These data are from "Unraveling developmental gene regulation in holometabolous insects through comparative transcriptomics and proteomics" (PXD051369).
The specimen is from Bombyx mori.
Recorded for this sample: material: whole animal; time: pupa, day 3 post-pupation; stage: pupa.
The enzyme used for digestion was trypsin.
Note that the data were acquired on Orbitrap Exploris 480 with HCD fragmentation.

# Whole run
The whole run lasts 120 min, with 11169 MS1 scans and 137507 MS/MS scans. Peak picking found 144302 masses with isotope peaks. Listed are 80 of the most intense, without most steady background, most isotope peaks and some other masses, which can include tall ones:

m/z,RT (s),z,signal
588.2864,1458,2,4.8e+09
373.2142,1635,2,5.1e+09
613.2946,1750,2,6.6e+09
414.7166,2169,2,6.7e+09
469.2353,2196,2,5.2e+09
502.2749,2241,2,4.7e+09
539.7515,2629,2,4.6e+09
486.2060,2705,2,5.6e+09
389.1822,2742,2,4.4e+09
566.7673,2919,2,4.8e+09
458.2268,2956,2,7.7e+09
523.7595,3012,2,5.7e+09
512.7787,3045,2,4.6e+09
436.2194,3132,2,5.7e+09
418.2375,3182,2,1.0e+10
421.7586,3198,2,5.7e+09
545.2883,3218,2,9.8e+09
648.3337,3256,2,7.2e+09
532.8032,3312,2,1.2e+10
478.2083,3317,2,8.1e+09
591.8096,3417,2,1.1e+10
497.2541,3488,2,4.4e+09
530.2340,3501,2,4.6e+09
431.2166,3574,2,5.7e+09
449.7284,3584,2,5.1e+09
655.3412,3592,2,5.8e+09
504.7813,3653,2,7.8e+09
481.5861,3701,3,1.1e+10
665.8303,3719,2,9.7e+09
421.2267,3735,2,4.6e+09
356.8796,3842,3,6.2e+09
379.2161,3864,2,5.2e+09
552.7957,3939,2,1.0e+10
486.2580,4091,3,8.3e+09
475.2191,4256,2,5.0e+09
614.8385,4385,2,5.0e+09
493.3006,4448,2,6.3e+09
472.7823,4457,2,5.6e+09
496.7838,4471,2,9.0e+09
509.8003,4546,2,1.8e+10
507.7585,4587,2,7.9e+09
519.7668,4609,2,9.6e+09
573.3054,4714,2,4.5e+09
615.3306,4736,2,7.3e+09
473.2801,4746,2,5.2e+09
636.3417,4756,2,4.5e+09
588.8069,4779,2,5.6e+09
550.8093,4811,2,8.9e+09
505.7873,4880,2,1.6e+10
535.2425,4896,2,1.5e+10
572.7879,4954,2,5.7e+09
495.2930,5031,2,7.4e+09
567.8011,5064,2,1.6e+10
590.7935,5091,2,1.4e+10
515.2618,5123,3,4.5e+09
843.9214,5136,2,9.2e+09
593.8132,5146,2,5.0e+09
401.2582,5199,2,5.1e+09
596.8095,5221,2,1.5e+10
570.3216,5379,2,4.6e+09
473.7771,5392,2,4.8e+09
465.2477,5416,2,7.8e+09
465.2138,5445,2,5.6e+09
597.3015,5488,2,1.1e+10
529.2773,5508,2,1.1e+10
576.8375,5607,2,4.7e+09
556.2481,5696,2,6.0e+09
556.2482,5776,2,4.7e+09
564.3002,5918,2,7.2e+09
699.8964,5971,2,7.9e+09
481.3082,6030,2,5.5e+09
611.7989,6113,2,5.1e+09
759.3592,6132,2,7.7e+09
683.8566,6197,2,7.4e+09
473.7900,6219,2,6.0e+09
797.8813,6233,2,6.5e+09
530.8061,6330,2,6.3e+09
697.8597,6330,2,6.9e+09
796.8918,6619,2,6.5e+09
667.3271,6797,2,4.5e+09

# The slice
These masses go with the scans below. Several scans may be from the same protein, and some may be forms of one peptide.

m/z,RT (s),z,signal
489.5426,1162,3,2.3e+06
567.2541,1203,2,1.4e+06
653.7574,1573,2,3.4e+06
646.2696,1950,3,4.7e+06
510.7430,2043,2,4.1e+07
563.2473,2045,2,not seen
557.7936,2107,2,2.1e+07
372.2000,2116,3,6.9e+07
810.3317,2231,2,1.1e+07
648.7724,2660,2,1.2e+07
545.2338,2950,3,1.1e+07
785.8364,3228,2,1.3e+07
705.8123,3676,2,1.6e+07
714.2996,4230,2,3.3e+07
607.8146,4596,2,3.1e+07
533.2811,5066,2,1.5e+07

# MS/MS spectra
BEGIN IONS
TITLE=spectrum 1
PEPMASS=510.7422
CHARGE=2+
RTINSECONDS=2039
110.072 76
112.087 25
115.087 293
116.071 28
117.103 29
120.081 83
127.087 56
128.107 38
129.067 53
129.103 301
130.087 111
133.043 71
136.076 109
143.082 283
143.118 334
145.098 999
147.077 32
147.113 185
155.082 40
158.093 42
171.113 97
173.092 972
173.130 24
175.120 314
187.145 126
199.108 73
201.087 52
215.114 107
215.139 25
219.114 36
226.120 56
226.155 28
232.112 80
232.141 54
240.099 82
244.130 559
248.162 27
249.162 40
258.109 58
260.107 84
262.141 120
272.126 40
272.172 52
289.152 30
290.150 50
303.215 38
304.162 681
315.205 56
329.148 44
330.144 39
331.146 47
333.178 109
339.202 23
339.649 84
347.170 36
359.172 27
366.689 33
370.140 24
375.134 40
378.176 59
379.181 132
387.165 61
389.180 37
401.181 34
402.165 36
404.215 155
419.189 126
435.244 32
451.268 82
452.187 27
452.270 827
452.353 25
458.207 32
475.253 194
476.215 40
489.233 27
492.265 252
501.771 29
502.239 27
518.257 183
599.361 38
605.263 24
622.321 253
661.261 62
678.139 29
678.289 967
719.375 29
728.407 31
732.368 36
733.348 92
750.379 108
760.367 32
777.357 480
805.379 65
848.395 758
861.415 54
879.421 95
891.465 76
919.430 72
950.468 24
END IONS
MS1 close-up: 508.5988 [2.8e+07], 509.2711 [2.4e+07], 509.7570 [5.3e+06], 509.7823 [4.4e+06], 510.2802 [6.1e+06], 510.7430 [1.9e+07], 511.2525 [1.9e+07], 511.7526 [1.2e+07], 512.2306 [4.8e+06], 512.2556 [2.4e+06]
Sequence: TAAVC[Carbamidomethyl]VDER
Chance of being right: 99%
Peak labels: y1 175.120, y2 304.162, y3 419.189, y4 518.257, y5 678.289, y5++ 339.649, y6 777.357, y6++ 389.180, y7 848.395, y8 919.430, b2 173.092, b3 244.130, y1-NH3 158.093, y3-H2O 401.181, y3-NH3 402.165, y5-NH3 661.261, b2-H2O 155.082, b3-H2O 226.120, a2 145.098, int(AV-CO) 143.118, int(AV) 171.113, int(VC[Carbamidomethyl]-CO) 232.112, int(VC[Carbamidomethyl]) 260.107, int(AVC[Carbamidomethyl]) 331.146, int(C[Carbamidomethyl]VD) 375.134, R-NH3 immonium 112.087, C(cam) immonium 133.043
Further peaks fit a co-eluting peptide: AAEQFAAADK, charge 2, m/z 511.25; its peaks: b2 143.082, y1 147.113, y2 262.141, b3 272.126, y3 333.178, y4 404.215, y5 475.253, y6 622.321, y7 750.379, b8 760.367, y8 879.421

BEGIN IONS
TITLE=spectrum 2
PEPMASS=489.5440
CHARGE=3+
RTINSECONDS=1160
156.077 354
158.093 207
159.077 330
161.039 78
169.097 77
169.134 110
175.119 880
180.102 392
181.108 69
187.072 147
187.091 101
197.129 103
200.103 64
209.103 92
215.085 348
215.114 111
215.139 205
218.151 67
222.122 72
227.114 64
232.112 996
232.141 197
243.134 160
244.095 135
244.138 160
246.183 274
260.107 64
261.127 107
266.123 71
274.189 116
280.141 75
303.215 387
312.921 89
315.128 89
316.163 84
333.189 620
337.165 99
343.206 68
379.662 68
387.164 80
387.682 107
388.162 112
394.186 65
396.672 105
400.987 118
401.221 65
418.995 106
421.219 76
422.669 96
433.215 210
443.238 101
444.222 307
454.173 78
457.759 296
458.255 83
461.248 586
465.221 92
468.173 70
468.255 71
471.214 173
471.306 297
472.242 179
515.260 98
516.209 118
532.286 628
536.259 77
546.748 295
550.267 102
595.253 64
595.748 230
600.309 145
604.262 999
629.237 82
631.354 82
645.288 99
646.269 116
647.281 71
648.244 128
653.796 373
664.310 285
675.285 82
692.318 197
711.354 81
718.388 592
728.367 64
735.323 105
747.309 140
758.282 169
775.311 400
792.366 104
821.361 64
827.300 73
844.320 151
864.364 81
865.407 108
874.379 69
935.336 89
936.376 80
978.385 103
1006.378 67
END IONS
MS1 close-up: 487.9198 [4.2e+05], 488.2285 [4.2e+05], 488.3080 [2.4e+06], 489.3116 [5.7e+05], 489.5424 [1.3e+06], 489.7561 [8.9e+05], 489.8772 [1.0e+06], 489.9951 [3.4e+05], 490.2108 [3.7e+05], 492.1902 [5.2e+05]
Sequence: C[Carbamidomethyl]VDRDEC[Carbamidomethyl]AQTGR
Chance of being right: 99%
Peak labels: y1 175.119, y2 232.141, y3 333.189, y4 461.248, y5 532.286, y6 692.318, y7 821.361, y9++ 546.748, y10++ 604.262, y11++ 653.796, b2 260.107, b4++ 266.123, b5 646.269, b6 775.311, b6++ 388.162, b7 935.336, b7++ 468.173, b8 1006.378, y1-NH3 158.093, y2-NH3 215.114, y3-NH3 316.163, y4-H2O 443.238, y4-NH3 444.222, y4-H2O++ 222.122, y5-NH3 515.260, y6-NH3 675.285, y10-H2O++ 595.253, y10-NH3++ 595.748, y11-NH3++ 645.288, b5-NH3 629.237, b6-NH3 758.282, a2 232.112, a6 747.309, a8 978.385, int(TG) 159.077, int(AQ) 200.103, int(DRD) 387.164, int(DRDE) 516.209

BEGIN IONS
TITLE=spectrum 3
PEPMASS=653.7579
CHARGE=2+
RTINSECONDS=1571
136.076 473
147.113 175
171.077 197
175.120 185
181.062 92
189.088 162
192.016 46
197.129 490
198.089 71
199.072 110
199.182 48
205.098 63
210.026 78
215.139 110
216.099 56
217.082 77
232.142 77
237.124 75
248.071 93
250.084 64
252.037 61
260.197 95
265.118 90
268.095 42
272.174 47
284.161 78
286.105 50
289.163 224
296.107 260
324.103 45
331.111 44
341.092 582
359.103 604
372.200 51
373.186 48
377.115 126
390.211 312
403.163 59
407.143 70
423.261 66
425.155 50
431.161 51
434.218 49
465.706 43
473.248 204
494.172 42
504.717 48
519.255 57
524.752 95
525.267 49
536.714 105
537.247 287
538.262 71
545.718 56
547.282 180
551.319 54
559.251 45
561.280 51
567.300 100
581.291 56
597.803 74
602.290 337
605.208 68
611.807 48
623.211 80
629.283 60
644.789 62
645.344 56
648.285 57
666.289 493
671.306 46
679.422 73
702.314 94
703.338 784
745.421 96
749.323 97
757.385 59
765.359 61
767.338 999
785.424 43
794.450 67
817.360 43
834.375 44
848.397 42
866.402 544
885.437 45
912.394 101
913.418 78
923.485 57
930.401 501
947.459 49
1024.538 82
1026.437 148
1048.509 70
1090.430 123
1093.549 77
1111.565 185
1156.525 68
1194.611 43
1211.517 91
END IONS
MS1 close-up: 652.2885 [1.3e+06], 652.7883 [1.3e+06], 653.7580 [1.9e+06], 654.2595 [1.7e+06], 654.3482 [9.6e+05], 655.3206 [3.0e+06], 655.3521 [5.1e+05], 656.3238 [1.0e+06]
Sequence: ESC[Carbamidomethyl]YTEM[Oxidation]TGGR
Chance of being right: 99%
Peak labels: y1 175.120, y2 232.142, y3 289.163, y4 390.211, y5 537.247, y6 666.289, y7 767.338, y8 930.401, y8++ 465.706, y9 1090.430, y9++ 545.718, b2 217.082, b3 377.115, y4-H2O 372.200, y4-NH3 373.186, y5-CH4SO 473.248, y6-CH4SO 602.290, y6-H2O 648.285, y7-CH4SO 703.338, y7-H2O 749.323, y8-CH4SO 866.402, y8-H2O 912.394, y9-CH4SO 1026.437, y9-H2O++ 536.714, b2-H2O 199.072, b3-H2O 359.103, b5-H2O 623.211, a2 189.088, int(TGG-H2O) 198.089, int(TGG) 216.099, Y immonium 136.076

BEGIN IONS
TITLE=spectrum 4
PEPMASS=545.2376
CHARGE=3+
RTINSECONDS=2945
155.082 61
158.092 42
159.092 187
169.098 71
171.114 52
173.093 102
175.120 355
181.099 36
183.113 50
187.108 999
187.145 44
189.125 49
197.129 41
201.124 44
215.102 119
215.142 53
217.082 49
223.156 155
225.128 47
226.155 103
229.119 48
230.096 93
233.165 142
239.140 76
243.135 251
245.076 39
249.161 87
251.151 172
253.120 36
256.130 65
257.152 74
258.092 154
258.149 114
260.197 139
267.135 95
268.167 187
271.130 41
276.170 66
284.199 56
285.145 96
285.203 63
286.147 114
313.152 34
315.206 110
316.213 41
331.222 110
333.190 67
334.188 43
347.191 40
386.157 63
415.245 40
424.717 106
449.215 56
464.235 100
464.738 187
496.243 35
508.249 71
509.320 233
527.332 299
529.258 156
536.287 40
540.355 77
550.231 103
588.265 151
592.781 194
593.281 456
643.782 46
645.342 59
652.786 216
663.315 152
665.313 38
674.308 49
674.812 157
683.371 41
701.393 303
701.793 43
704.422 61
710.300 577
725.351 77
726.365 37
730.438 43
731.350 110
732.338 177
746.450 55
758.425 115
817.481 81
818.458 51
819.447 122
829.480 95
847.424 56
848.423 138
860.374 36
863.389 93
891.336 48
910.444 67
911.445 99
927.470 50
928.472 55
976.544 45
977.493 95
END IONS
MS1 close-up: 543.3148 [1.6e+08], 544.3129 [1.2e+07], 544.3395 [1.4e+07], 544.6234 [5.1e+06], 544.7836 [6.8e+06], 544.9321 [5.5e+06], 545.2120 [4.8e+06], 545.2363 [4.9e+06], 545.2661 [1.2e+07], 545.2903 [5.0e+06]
Sequence: DVDEC[Carbamidomethyl]SWGRPPC[Carbamidomethyl]R
Chance of being right: 90%
Peak labels: y1 175.120, y4 529.258, y7++ 464.738, y8++ 508.249, y9++ 588.265, y10++ 652.786, y11++ 710.300, b2 215.102, y1-NH3 158.092, y6-NH3 725.351, y7-NH3 911.445, y10-H2O++ 643.782, y11-NH3++ 701.793, a2 187.108, W immonium 159.092

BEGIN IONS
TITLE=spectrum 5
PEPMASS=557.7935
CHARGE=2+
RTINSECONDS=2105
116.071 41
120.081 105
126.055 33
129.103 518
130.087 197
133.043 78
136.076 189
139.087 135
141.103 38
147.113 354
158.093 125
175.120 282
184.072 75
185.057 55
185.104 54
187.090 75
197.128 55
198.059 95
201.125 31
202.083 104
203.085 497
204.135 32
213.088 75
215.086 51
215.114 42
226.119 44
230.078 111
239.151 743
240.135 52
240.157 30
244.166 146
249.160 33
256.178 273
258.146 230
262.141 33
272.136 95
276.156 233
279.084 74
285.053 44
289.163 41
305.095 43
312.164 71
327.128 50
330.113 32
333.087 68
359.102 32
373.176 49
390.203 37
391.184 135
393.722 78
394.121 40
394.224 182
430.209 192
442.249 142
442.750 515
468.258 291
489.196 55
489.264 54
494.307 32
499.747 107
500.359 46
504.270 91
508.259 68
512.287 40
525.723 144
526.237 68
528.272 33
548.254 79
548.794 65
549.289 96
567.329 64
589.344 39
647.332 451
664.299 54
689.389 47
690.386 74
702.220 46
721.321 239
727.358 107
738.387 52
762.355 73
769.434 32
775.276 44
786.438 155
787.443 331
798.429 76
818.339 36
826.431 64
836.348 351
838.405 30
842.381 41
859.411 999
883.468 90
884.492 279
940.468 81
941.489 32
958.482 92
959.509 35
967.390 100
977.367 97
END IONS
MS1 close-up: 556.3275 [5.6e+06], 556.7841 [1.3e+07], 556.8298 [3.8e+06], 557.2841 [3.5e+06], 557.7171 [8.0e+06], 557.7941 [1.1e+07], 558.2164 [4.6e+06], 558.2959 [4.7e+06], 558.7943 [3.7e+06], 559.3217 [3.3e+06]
Sequence: VRPDVC[Carbamidomethyl]VGGR
Chance of being right: 99%
Peak labels: y1 175.120, y3 289.163, y6 647.332, y7 762.355, y8 859.411, y8++ 430.209, y9++ 508.259, b2 256.178, b4 468.258, b5 567.329, b6 727.358, b7 826.431, b9 940.468, y1-NH3 158.093, y2-NH3 215.114, y3-NH3 272.136, y8-NH3 842.381, y9-NH3++ 499.747, b2-NH3 239.151, a7 798.429, prec-H2O++ 548.794, C(cam) immonium 133.043
Further peaks fit a co-eluting peptide: M[Oxidation]MDGC[Carbamidomethyl]LDEK, charge 2, m/z 557.72; its peaks: y1 147.113, y2 276.156, b2 279.084, y3 391.184, y4 504.270, y5 664.299, y6 721.321, y7 836.348, y8 967.390

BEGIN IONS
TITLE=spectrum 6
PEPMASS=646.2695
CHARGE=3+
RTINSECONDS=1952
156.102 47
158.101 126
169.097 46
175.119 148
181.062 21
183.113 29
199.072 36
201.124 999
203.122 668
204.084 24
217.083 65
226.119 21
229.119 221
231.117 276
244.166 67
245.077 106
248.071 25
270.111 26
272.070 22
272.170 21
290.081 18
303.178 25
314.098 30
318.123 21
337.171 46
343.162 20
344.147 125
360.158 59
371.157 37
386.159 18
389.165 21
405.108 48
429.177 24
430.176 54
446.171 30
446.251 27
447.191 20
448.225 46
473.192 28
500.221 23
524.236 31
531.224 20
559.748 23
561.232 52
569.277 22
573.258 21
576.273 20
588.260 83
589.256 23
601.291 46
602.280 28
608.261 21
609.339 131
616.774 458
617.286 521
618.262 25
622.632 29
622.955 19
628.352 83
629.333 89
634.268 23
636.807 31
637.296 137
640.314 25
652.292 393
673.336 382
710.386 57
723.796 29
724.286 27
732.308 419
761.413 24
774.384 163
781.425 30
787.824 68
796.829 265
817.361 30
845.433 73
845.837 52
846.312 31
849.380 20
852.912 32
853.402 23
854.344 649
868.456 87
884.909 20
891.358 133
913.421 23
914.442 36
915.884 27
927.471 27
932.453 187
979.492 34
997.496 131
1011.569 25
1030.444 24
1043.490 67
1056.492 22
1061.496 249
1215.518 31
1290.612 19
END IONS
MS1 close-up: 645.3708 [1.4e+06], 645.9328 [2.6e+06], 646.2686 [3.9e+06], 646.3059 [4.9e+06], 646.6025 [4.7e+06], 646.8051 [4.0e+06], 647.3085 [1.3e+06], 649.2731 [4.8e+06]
Sequence: DIDEC[Carbamidomethyl]AGGARPC[Carbamidomethyl]GGGQC[Carbamidomethyl]R via the M+1 peak
Chance of being right: 99%
Peak labels: y1 175.119, y6 634.268, y8 891.358, y9++ 524.236, y10++ 559.748, y11++ 588.260, y12++ 616.774, y13++ 652.292, y14++ 732.308, y15++ 796.829, y16++ 854.344, b2 229.119, b3 344.147, b4 473.192, y2-NH3 318.123, y12-NH3 1215.518, y12-NH3++ 608.261, y14-NH3++ 723.796, y15-H2O++ 787.824, y16-NH3++ 845.837, a2 201.124, int(DE-CO) 217.083, int(DE) 245.077, int(EC[Carbamidomethyl]-H2O) 272.070, int(EC[Carbamidomethyl]) 290.081, int(DEC[Carbamidomethyl]) 405.108

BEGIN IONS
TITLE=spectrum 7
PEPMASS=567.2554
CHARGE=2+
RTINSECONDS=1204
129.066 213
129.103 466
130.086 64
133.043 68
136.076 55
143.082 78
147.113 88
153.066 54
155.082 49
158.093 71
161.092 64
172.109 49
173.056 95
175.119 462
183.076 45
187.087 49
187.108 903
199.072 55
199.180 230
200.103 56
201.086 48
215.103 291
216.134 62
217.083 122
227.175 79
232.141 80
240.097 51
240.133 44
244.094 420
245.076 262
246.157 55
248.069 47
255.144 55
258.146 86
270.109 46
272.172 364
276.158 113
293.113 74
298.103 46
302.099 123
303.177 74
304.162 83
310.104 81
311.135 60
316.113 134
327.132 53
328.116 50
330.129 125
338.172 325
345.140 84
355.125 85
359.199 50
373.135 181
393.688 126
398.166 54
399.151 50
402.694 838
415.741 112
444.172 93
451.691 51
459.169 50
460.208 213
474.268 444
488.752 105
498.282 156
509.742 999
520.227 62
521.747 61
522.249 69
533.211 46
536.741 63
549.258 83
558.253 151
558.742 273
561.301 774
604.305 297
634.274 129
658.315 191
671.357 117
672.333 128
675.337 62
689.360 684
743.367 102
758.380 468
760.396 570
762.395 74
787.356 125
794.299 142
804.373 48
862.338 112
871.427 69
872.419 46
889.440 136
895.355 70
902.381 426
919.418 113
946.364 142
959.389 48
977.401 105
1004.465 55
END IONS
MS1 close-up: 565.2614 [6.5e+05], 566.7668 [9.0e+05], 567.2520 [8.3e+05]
Sequence: DVDEC[Carbamidomethyl]SRPR
Chance of being right: 99%
Peak labels: y1 175.119, y2 272.172, y5 675.337, y5++ 338.172, y6 804.373, y6++ 402.694, y7++ 460.208, y8++ 509.742, b2 215.103, b3 330.129, b4 459.169, b7 862.338, b8 959.389, y1-NH3 158.093, y2-NH3 255.144, y4-NH3 498.282, y5-NH3 658.315, y6-NH3 787.356, y6-H2O++ 393.688, y7-NH3 902.381, y7-NH3++ 451.691, a2 187.108, prec-H2O++ 558.253, prec-NH3++ 558.742, int(DE-CO) 217.083, int(DE) 245.076, int(C[Carbamidomethyl]S) 248.069, C(cam) immonium 133.043

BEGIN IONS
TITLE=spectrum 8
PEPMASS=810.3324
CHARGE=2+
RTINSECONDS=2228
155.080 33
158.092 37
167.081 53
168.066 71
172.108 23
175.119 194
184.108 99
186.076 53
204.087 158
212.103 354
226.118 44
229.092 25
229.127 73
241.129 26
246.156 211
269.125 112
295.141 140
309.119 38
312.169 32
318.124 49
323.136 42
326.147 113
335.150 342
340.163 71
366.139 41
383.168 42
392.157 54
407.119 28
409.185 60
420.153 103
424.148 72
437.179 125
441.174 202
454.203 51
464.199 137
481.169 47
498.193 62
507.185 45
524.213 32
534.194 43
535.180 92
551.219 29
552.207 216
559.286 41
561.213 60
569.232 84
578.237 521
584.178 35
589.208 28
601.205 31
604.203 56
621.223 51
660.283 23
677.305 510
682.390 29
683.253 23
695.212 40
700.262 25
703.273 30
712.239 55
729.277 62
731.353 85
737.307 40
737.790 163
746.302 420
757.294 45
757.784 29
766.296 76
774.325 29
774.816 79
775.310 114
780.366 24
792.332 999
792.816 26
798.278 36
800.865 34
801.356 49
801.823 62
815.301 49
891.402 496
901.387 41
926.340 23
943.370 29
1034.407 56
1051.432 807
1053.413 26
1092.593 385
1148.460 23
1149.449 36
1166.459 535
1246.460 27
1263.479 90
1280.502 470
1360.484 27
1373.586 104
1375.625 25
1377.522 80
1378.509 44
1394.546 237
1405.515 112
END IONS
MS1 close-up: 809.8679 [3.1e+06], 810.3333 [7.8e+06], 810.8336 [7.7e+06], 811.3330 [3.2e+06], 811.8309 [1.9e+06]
Sequence: AGPNNDC[Carbamidomethyl]VDVNEC[Carbamidomethyl]R
Chance of being right: 99%
Peak labels: y1 175.119, y2 335.150, y4 578.237, y5 677.305, y6 792.332, y7 891.402, y8 1051.432, y9 1166.459, y10 1280.502, y11 1394.546, y12++ 746.302, y13++ 774.816, b3 226.118, b4 340.163, b5 454.203, b6 569.232, y1-NH3 158.092, y2-NH3 318.124, y4-NH3 561.213, y5-NH3 660.283, y6-H2O 774.325, y6-NH3 775.310, y8-NH3 1034.407, y10-NH3 1263.479, y11-NH3 1377.522, y12-NH3++ 737.790, y13-NH3++ 766.296, b4-NH3 323.136, b5-NH3 437.179, b6-H2O 551.219, b6-NH3 552.207, b7-NH3 712.239, b9-NH3 926.340, a4 312.169, prec-NH3++ 801.823, int(PN-CO) 184.108, int(PN) 212.103, int(NN) 229.092, int(GPN) 269.125, int(PNN) 326.147, int(GPNN) 383.168, int(PNND) 441.174, int(PNNDC[Carbamidomethyl]) 601.205

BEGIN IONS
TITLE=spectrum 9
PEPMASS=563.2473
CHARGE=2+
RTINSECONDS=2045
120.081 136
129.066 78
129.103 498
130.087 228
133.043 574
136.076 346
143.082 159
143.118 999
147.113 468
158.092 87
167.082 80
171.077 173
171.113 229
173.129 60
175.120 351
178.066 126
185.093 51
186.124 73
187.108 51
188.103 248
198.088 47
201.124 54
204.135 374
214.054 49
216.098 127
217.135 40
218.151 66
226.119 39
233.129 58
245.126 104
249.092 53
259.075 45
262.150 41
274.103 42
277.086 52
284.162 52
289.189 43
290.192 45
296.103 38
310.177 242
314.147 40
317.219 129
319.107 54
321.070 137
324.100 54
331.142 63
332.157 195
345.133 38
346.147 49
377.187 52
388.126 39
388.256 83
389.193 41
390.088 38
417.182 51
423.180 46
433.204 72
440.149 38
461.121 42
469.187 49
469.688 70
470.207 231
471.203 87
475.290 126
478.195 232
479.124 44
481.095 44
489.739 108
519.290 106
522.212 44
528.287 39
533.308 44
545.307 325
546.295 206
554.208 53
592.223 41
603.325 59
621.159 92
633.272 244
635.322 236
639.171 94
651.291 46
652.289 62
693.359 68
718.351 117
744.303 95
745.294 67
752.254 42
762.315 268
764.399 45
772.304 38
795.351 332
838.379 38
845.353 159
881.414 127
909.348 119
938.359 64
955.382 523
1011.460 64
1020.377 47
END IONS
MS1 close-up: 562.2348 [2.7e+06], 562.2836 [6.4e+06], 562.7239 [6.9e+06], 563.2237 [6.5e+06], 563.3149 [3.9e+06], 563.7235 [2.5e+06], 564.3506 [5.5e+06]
Sequence: AVC[Carbamidomethyl]C[Carbamidomethyl]C[Carbamidomethyl]SALGK
Chance of being right: 99%
Peak labels: y1 147.113, y2 204.135, y3 317.219, y4 388.256, y5 475.290, y6 635.322, y7 795.351, y8 955.382, y8++ 478.195, b2 171.113, b3 331.142, y1-H2O 129.103, y1-NH3 130.087, y2-H2O 186.124, y2-NH3 187.108, y8-NH3 938.359, y8-H2O++ 469.187, a2 143.118, int(C[Carbamidomethyl]SA) 319.107, C(cam) immonium 133.043
Further peaks fit a co-eluting peptide: NTM[Oxidation]EYC[Carbamidomethyl]YK, charge 2, m/z 562.72; its peaks: b2 216.098, y2 310.177, y3 470.207, y4 633.272, y5 762.315, y6 909.348

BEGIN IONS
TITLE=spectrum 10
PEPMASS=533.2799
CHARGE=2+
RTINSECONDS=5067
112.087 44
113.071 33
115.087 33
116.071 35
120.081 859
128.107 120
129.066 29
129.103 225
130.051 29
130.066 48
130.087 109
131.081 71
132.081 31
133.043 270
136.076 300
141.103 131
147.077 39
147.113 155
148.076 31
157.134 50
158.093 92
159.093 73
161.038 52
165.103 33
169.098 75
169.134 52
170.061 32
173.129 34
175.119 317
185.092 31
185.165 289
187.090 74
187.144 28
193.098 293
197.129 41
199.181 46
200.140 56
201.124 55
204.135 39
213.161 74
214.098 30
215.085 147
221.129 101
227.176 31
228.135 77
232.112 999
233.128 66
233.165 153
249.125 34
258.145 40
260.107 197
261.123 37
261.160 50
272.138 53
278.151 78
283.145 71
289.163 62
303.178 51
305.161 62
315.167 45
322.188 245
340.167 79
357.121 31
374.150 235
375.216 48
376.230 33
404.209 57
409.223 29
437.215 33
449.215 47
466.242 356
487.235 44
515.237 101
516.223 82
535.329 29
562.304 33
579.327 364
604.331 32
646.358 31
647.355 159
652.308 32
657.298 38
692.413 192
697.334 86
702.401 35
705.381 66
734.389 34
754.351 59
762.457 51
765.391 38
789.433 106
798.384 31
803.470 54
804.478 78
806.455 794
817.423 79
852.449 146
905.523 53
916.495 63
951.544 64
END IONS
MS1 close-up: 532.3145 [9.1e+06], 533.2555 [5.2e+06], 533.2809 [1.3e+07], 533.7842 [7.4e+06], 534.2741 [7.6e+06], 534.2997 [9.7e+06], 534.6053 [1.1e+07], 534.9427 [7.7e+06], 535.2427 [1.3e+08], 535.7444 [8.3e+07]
Sequence: C[Carbamidomethyl]VNLLGSFR
Chance of being right: 99%
Peak labels: y1 175.119, y2 322.188, y3 409.223, y4 466.242, y5 579.327, y6 692.413, y7 806.455, y8 905.523, b2 260.107, b3 374.150, b4 487.235, y1-NH3 158.093, y2-NH3 305.161, y4-NH3 449.215, y5-NH3 562.304, y7-NH3 789.433, b3-NH3 357.121, a1 133.043, a2 232.112, int(LL-CO) 199.181, int(NL-CO) 200.140, int(LL) 227.176, int(NL) 228.135, int(LGS) 258.145, R-NH3 immonium 112.087, F immonium 120.081

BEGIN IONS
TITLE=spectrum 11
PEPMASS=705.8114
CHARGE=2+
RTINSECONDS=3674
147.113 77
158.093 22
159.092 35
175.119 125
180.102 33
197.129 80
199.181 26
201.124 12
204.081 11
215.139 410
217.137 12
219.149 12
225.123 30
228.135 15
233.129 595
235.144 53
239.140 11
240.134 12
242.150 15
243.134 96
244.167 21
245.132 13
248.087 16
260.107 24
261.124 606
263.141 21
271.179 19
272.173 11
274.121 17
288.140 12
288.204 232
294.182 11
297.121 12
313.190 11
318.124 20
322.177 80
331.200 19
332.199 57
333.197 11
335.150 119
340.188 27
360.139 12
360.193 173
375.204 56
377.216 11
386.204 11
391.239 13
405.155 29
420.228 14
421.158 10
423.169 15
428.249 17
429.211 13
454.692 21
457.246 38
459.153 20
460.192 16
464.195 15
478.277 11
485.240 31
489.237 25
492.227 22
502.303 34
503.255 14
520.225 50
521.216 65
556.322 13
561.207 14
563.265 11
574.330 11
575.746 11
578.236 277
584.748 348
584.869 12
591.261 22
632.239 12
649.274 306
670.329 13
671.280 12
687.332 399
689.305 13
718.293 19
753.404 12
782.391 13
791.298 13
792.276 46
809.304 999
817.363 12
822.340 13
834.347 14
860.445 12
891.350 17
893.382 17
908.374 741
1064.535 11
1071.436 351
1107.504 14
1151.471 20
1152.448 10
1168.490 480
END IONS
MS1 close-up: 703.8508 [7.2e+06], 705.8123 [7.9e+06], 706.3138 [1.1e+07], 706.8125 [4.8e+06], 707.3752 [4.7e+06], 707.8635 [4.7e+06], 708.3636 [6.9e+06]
Sequence: ELPYVC[Carbamidomethyl]AGGEC[Carbamidomethyl]R
Chance of being right: 99%
Peak labels: y1 175.119, y2 335.150, y3 464.195, y4 521.216, y5 578.236, y6 649.274, y7 809.304, y7++ 405.155, y8 908.374, y8++ 454.692, y9 1071.436, y10 1168.490, y10++ 584.748, b2 243.134, b3 340.188, b4 503.255, y1-NH3 158.093, y2-NH3 318.124, y5-NH3 561.207, y7-H2O 791.298, y7-NH3 792.276, y8-NH3 891.350, y10-NH3 1151.471, y10-H2O++ 575.746, b2-H2O 225.123, b3-H2O 322.177, b4-H2O 485.240, a2 215.139, int(PY-CO) 233.129, int(YV-CO) 235.144, int(VC[Carbamidomethyl]) 260.107, int(PY) 261.124, int(YV) 263.141, int(PYV) 360.193, int(YVC[Carbamidomethyl]) 423.169, int(PYVC[Carbamidomethyl]) 520.225, int(PYVC[Carbamidomethyl]A) 591.261

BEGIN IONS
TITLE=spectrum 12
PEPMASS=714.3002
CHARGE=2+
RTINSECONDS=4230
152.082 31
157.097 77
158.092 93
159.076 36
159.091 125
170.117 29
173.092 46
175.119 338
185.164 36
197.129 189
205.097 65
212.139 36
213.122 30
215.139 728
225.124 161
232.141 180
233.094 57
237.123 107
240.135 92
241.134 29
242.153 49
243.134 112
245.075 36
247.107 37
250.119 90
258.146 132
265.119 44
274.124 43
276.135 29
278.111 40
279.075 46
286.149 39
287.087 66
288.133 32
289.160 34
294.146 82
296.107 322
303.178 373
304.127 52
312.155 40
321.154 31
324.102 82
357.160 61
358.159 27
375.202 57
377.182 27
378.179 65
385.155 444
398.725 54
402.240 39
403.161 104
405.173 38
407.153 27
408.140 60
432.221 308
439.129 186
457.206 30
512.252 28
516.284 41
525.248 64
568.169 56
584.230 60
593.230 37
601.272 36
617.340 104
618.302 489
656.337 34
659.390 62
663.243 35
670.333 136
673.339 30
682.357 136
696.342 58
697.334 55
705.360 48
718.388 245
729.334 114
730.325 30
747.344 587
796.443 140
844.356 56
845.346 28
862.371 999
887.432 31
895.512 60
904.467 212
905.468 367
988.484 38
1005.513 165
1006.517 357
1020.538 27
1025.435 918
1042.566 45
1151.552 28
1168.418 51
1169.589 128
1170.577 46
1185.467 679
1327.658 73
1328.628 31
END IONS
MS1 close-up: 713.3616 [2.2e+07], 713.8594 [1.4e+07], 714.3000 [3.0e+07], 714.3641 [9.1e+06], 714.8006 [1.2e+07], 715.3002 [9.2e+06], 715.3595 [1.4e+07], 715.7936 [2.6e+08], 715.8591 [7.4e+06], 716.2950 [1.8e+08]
Sequence: ELC[Carbamidomethyl]YDEWEAGR
Chance of being right: 99%
Peak labels: y1 175.119, y2 232.141, y3 303.178, y4 432.221, y5 618.302, y6 747.344, y7 862.371, y8 1025.435, y9 1185.467, b2 243.134, b3 403.161, y1-NH3 158.092, y3-NH3 286.149, y5-NH3 601.272, y6-H2O 729.334, y7-H2O 844.356, y7-NH3 845.346, y9-H2O++ 584.230, b2-H2O 225.124, b3-H2O 385.155, b5-H2O 663.243, a2 215.139, int(DE) 245.075, int(LC[Carbamidomethyl]) 274.124, int(C[Carbamidomethyl]Y-CO) 296.107, int(C[Carbamidomethyl]Y) 324.102, int(YDE) 408.140, int(C[Carbamidomethyl]YD) 439.129, int(C[Carbamidomethyl]YDE) 568.169, W immonium 159.091

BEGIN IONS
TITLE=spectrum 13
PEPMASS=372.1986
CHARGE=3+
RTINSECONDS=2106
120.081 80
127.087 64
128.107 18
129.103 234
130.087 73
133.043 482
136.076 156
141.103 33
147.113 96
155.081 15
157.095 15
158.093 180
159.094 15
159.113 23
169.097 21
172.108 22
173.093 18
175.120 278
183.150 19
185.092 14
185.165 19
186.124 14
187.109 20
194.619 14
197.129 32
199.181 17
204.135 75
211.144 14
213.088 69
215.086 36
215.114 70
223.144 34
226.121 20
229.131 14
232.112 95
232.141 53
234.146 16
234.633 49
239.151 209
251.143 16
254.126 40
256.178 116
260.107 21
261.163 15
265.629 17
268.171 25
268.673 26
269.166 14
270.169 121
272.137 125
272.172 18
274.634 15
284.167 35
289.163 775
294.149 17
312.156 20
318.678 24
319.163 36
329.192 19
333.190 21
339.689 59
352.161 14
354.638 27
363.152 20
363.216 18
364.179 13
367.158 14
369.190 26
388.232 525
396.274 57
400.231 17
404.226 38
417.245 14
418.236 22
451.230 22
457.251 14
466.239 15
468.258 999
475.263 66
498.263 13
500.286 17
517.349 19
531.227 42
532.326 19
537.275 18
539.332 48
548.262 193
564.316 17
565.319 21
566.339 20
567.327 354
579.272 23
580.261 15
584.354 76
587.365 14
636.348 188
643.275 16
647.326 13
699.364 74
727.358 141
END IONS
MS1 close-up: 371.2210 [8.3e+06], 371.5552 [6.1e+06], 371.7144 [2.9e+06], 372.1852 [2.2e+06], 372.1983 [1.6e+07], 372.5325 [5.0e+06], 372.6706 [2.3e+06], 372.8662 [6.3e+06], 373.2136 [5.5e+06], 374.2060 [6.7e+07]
Same neutral mass as scan 5, in a different charge state and at about the same time. The peaks in common include scan 5's b2, b4, b5, b6, y1, y3 and y6.
Sequence: VRPDVC[Carbamidomethyl]VGGR
Chance of being right: 99%
Peak labels: y1 175.120, y2 232.141, y3 289.163, y4 388.232, y4++ 194.619, y5 548.262, y5++ 274.634, y6 647.326, b2 256.178, b4 468.258, b4++ 234.633, b5 567.327, b5++ 284.167, b6 727.358, b6++ 364.179, y1-NH3 158.093, y2-NH3 215.114, y3-NH3 272.137, b2-NH3 239.151, b2-NH3++ 120.081, b4-NH3 451.230, b4-NH3++ 226.121, a5 539.332, a6 699.364, int(PD-CO) 185.092, int(PD) 213.088, int(VC[Carbamidomethyl]-CO) 232.112, int(VC[Carbamidomethyl]) 260.107, int(PDV) 312.156, int(RPD) 369.190, C(cam) immonium 133.043, y1-NH3 isotope 159.094

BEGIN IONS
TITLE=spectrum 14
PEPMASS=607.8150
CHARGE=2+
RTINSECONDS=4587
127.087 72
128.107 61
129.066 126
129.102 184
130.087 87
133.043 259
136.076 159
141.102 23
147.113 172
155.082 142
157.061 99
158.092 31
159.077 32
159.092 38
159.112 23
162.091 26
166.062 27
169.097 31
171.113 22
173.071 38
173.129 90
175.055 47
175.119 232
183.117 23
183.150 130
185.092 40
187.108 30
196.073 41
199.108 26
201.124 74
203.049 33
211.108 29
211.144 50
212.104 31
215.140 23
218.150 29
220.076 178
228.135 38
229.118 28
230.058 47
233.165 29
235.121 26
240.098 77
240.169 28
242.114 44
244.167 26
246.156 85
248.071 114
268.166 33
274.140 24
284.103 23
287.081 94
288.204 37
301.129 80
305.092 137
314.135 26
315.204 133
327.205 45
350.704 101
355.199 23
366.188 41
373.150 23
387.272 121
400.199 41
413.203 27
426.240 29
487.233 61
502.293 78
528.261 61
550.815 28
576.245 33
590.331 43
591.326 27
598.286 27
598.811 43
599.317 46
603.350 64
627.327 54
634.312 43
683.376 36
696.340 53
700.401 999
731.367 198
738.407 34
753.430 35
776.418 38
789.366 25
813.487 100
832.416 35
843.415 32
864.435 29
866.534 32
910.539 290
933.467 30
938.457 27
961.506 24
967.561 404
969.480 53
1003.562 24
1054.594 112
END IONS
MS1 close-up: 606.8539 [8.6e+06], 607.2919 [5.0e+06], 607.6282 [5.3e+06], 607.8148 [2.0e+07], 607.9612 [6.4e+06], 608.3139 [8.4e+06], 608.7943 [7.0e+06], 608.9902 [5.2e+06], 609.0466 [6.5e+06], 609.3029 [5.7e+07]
Sequence: C[Carbamidomethyl]SGPLPTDVLR
Chance of being right: 99%
Peak labels: y1 175.119, y2 288.204, y3 387.272, y5 603.350, y6 700.401, y6++ 350.704, y7 813.487, y8 910.539, y9 967.561, y10 1054.594, b2 248.071, b3 305.092, y1-NH3 158.092, y6-NH3 683.376, b2-H2O 230.058, b3-H2O 287.081, a1 133.043, a2 220.076, prec-H2O++ 598.811, int(GP-CO) 127.087, int(GP) 155.082, int(PT-CO) 171.113, int(PL-CO) 183.150, int(PT) 199.108, int(PL) 211.144, int(SGP) 242.114, int(GPL) 268.166, int(PTD) 314.135, int(SGPL) 355.199, int(PTDV) 413.203, prec-H2O++ isotope 599.317

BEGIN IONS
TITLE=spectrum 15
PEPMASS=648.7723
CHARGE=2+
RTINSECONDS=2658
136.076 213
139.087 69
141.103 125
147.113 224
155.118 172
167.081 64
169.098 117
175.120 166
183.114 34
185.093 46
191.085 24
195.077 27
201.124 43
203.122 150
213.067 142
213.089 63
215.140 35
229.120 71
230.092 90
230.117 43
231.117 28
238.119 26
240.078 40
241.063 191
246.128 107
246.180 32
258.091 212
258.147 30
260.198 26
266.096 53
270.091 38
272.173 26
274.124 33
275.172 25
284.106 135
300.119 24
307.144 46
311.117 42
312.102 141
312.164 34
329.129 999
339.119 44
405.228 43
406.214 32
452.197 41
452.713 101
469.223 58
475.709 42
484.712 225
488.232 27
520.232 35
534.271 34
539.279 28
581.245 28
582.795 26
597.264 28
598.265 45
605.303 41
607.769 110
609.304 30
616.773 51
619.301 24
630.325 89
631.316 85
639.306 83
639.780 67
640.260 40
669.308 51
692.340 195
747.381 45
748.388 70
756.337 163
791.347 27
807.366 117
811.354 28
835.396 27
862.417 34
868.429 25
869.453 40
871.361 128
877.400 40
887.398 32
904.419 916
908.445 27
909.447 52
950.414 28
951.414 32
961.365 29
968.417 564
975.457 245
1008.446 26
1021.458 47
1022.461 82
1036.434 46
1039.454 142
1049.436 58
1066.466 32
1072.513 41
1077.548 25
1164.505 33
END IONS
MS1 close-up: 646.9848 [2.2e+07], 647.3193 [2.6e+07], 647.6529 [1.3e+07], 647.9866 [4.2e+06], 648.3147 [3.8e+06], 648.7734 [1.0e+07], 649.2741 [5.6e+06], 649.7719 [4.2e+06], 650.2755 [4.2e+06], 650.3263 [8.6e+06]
Sequence: C[Carbamidomethyl]PAPDSAEFM[Oxidation]R
Chance of being right: 99%
Peak labels: y1 175.120, y3 469.223, y4 598.265, y5 669.308, y6 756.337, y7 871.361, y8 968.417, y8++ 484.712, y9 1039.454, y9++ 520.232, b2 258.091, b3 329.129, y3-CH4SO 405.228, y3-NH3 452.197, y4-CH4SO 534.271, y4-NH3 581.245, y5-CH4SO 605.303, y6-CH4SO 692.340, y7-CH4SO 807.366, y8-CH4SO 904.419, y8-H2O 950.414, y8-CH4SO++ 452.713, y8-H2O++ 475.709, y9-CH4SO 975.457, y9-CH4SO++ 488.232, y10-CH4SO 1072.513, b2-H2O 240.078, b3-H2O 311.117, prec-CH4SO++ 616.773, prec-NH3++ 640.260, int(PDS) 300.119, y8-H2O isotope 951.414

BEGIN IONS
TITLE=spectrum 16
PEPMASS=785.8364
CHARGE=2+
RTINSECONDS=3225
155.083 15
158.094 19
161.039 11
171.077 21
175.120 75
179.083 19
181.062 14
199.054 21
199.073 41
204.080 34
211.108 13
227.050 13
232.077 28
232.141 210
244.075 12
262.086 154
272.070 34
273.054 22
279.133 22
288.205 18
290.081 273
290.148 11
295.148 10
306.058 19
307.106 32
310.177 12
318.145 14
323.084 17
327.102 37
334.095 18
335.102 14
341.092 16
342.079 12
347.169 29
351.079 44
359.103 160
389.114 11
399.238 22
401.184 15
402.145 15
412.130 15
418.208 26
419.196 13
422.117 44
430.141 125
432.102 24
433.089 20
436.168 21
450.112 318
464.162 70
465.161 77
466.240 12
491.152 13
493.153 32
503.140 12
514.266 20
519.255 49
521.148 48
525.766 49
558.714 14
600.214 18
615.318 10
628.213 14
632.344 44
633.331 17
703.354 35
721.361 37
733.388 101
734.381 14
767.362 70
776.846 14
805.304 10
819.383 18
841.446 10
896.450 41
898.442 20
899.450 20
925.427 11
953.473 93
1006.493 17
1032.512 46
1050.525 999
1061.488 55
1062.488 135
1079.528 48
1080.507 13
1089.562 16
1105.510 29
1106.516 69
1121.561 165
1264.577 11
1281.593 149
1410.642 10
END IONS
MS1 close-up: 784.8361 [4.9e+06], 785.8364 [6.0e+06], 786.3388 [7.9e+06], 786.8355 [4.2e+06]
Sequence: C[Carbamidomethyl]EC[Carbamidomethyl]APGYTLTADGR
Chance of being right: 99%
Peak labels: y1 175.120, y2 232.141, y3 347.169, y4 418.208, y5 519.255, y6 632.344, y7 733.388, y8 896.450, y9 953.473, y10 1050.525, y10++ 525.766, y11 1121.561, y12 1281.593, y13 1410.642, b2 290.081, b3 450.112, b4 521.148, y1-NH3 158.094, y4-NH3 401.184, y6-NH3 615.318, y10-H2O 1032.512, y12-NH3 1264.577, b2-H2O 272.070, b3-H2O 432.102, b4-H2O 503.140, a2 262.086, a3 422.117, a4 493.153, int(PG) 155.083, int(C[Carbamidomethyl]A-CO) 204.080, int(C[Carbamidomethyl]A) 232.077, int(PGY) 318.145, int(PGYT) 419.196, int(PGYTLT) 633.331

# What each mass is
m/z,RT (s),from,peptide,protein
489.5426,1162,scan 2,C[Carbamidomethyl]VDRDEC[Carbamidomethyl]AQTGR,Fibrillin-2-like (A0A8R2M7C5)
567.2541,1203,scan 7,DVDEC[Carbamidomethyl]SRPR,Fibrillin-2-like (A0A8R2M7C5)
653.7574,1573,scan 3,ESC[Carbamidomethyl]YTEM[Oxidation]TGGR,Fibrillin-2-like (A0A8R2M7C5)
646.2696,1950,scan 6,DIDEC[Carbamidomethyl]AGGARPC[Carbamidomethyl]GGGQC[Carbamidomethyl]R via the M+1 peak,Fibrillin-2-like (A0A8R2M7C5)
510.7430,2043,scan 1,TAAVC[Carbamidomethyl]VDER,Fibrillin-2-like (A0A8R2M7C5)
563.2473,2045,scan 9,AVC[Carbamidomethyl]C[Carbamidomethyl]C[Carbamidomethyl]SALGK,Fibrillin-2-like (A0A8R2M7C5)
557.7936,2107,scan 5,VRPDVC[Carbamidomethyl]VGGR,Fibrillin-2-like (A0A8R2M7C5)
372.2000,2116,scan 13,VRPDVC[Carbamidomethyl]VGGR,Fibrillin-2-like (A0A8R2M7C5)
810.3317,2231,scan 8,AGPNNDC[Carbamidomethyl]VDVNEC[Carbamidomethyl]R,Fibrillin-2-like (A0A8R2M7C5)
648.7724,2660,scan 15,C[Carbamidomethyl]PAPDSAEFM[Oxidation]R,Fibrillin-2-like (A0A8R2M7C5)
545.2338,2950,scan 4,DVDEC[Carbamidomethyl]SWGRPPC[Carbamidomethyl]R,Fibrillin-2-like (A0A8R2M7C5)
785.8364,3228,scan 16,C[Carbamidomethyl]EC[Carbamidomethyl]APGYTLTADGR,Fibrillin-2-like (A0A8R2M7C5)
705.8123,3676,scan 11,ELPYVC[Carbamidomethyl]AGGEC[Carbamidomethyl]R,Fibrillin-2-like (A0A8R2M7C5)
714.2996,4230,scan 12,ELC[Carbamidomethyl]YDEWEAGR,Fibrillin-2-like (A0A8R2M7C5)
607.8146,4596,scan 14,C[Carbamidomethyl]SGPLPTDVLR,Fibrillin-2-like (A0A8R2M7C5)
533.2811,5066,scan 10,C[Carbamidomethyl]VNLLGSFR,Fibrillin-2-like (A0A8R2M7C5)

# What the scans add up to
- Scans 1, 2, 3, 4, 5, 6, 7, 8, 9, 10, 11, 12, 13, 14, 15 and 16: 15 peptides of Fibrillin-2-like (A0A8R2M7C5). These scans cover residues 1030-1061, 1362-1379, 1942-1954, 2024-2032, 2057-2070, 2090-2103, 2156-2167, 2186-2194, 2196-2206, 2235-2245, 2265-2274, 2716-2724 and 2740-2751 of its 3047 residues.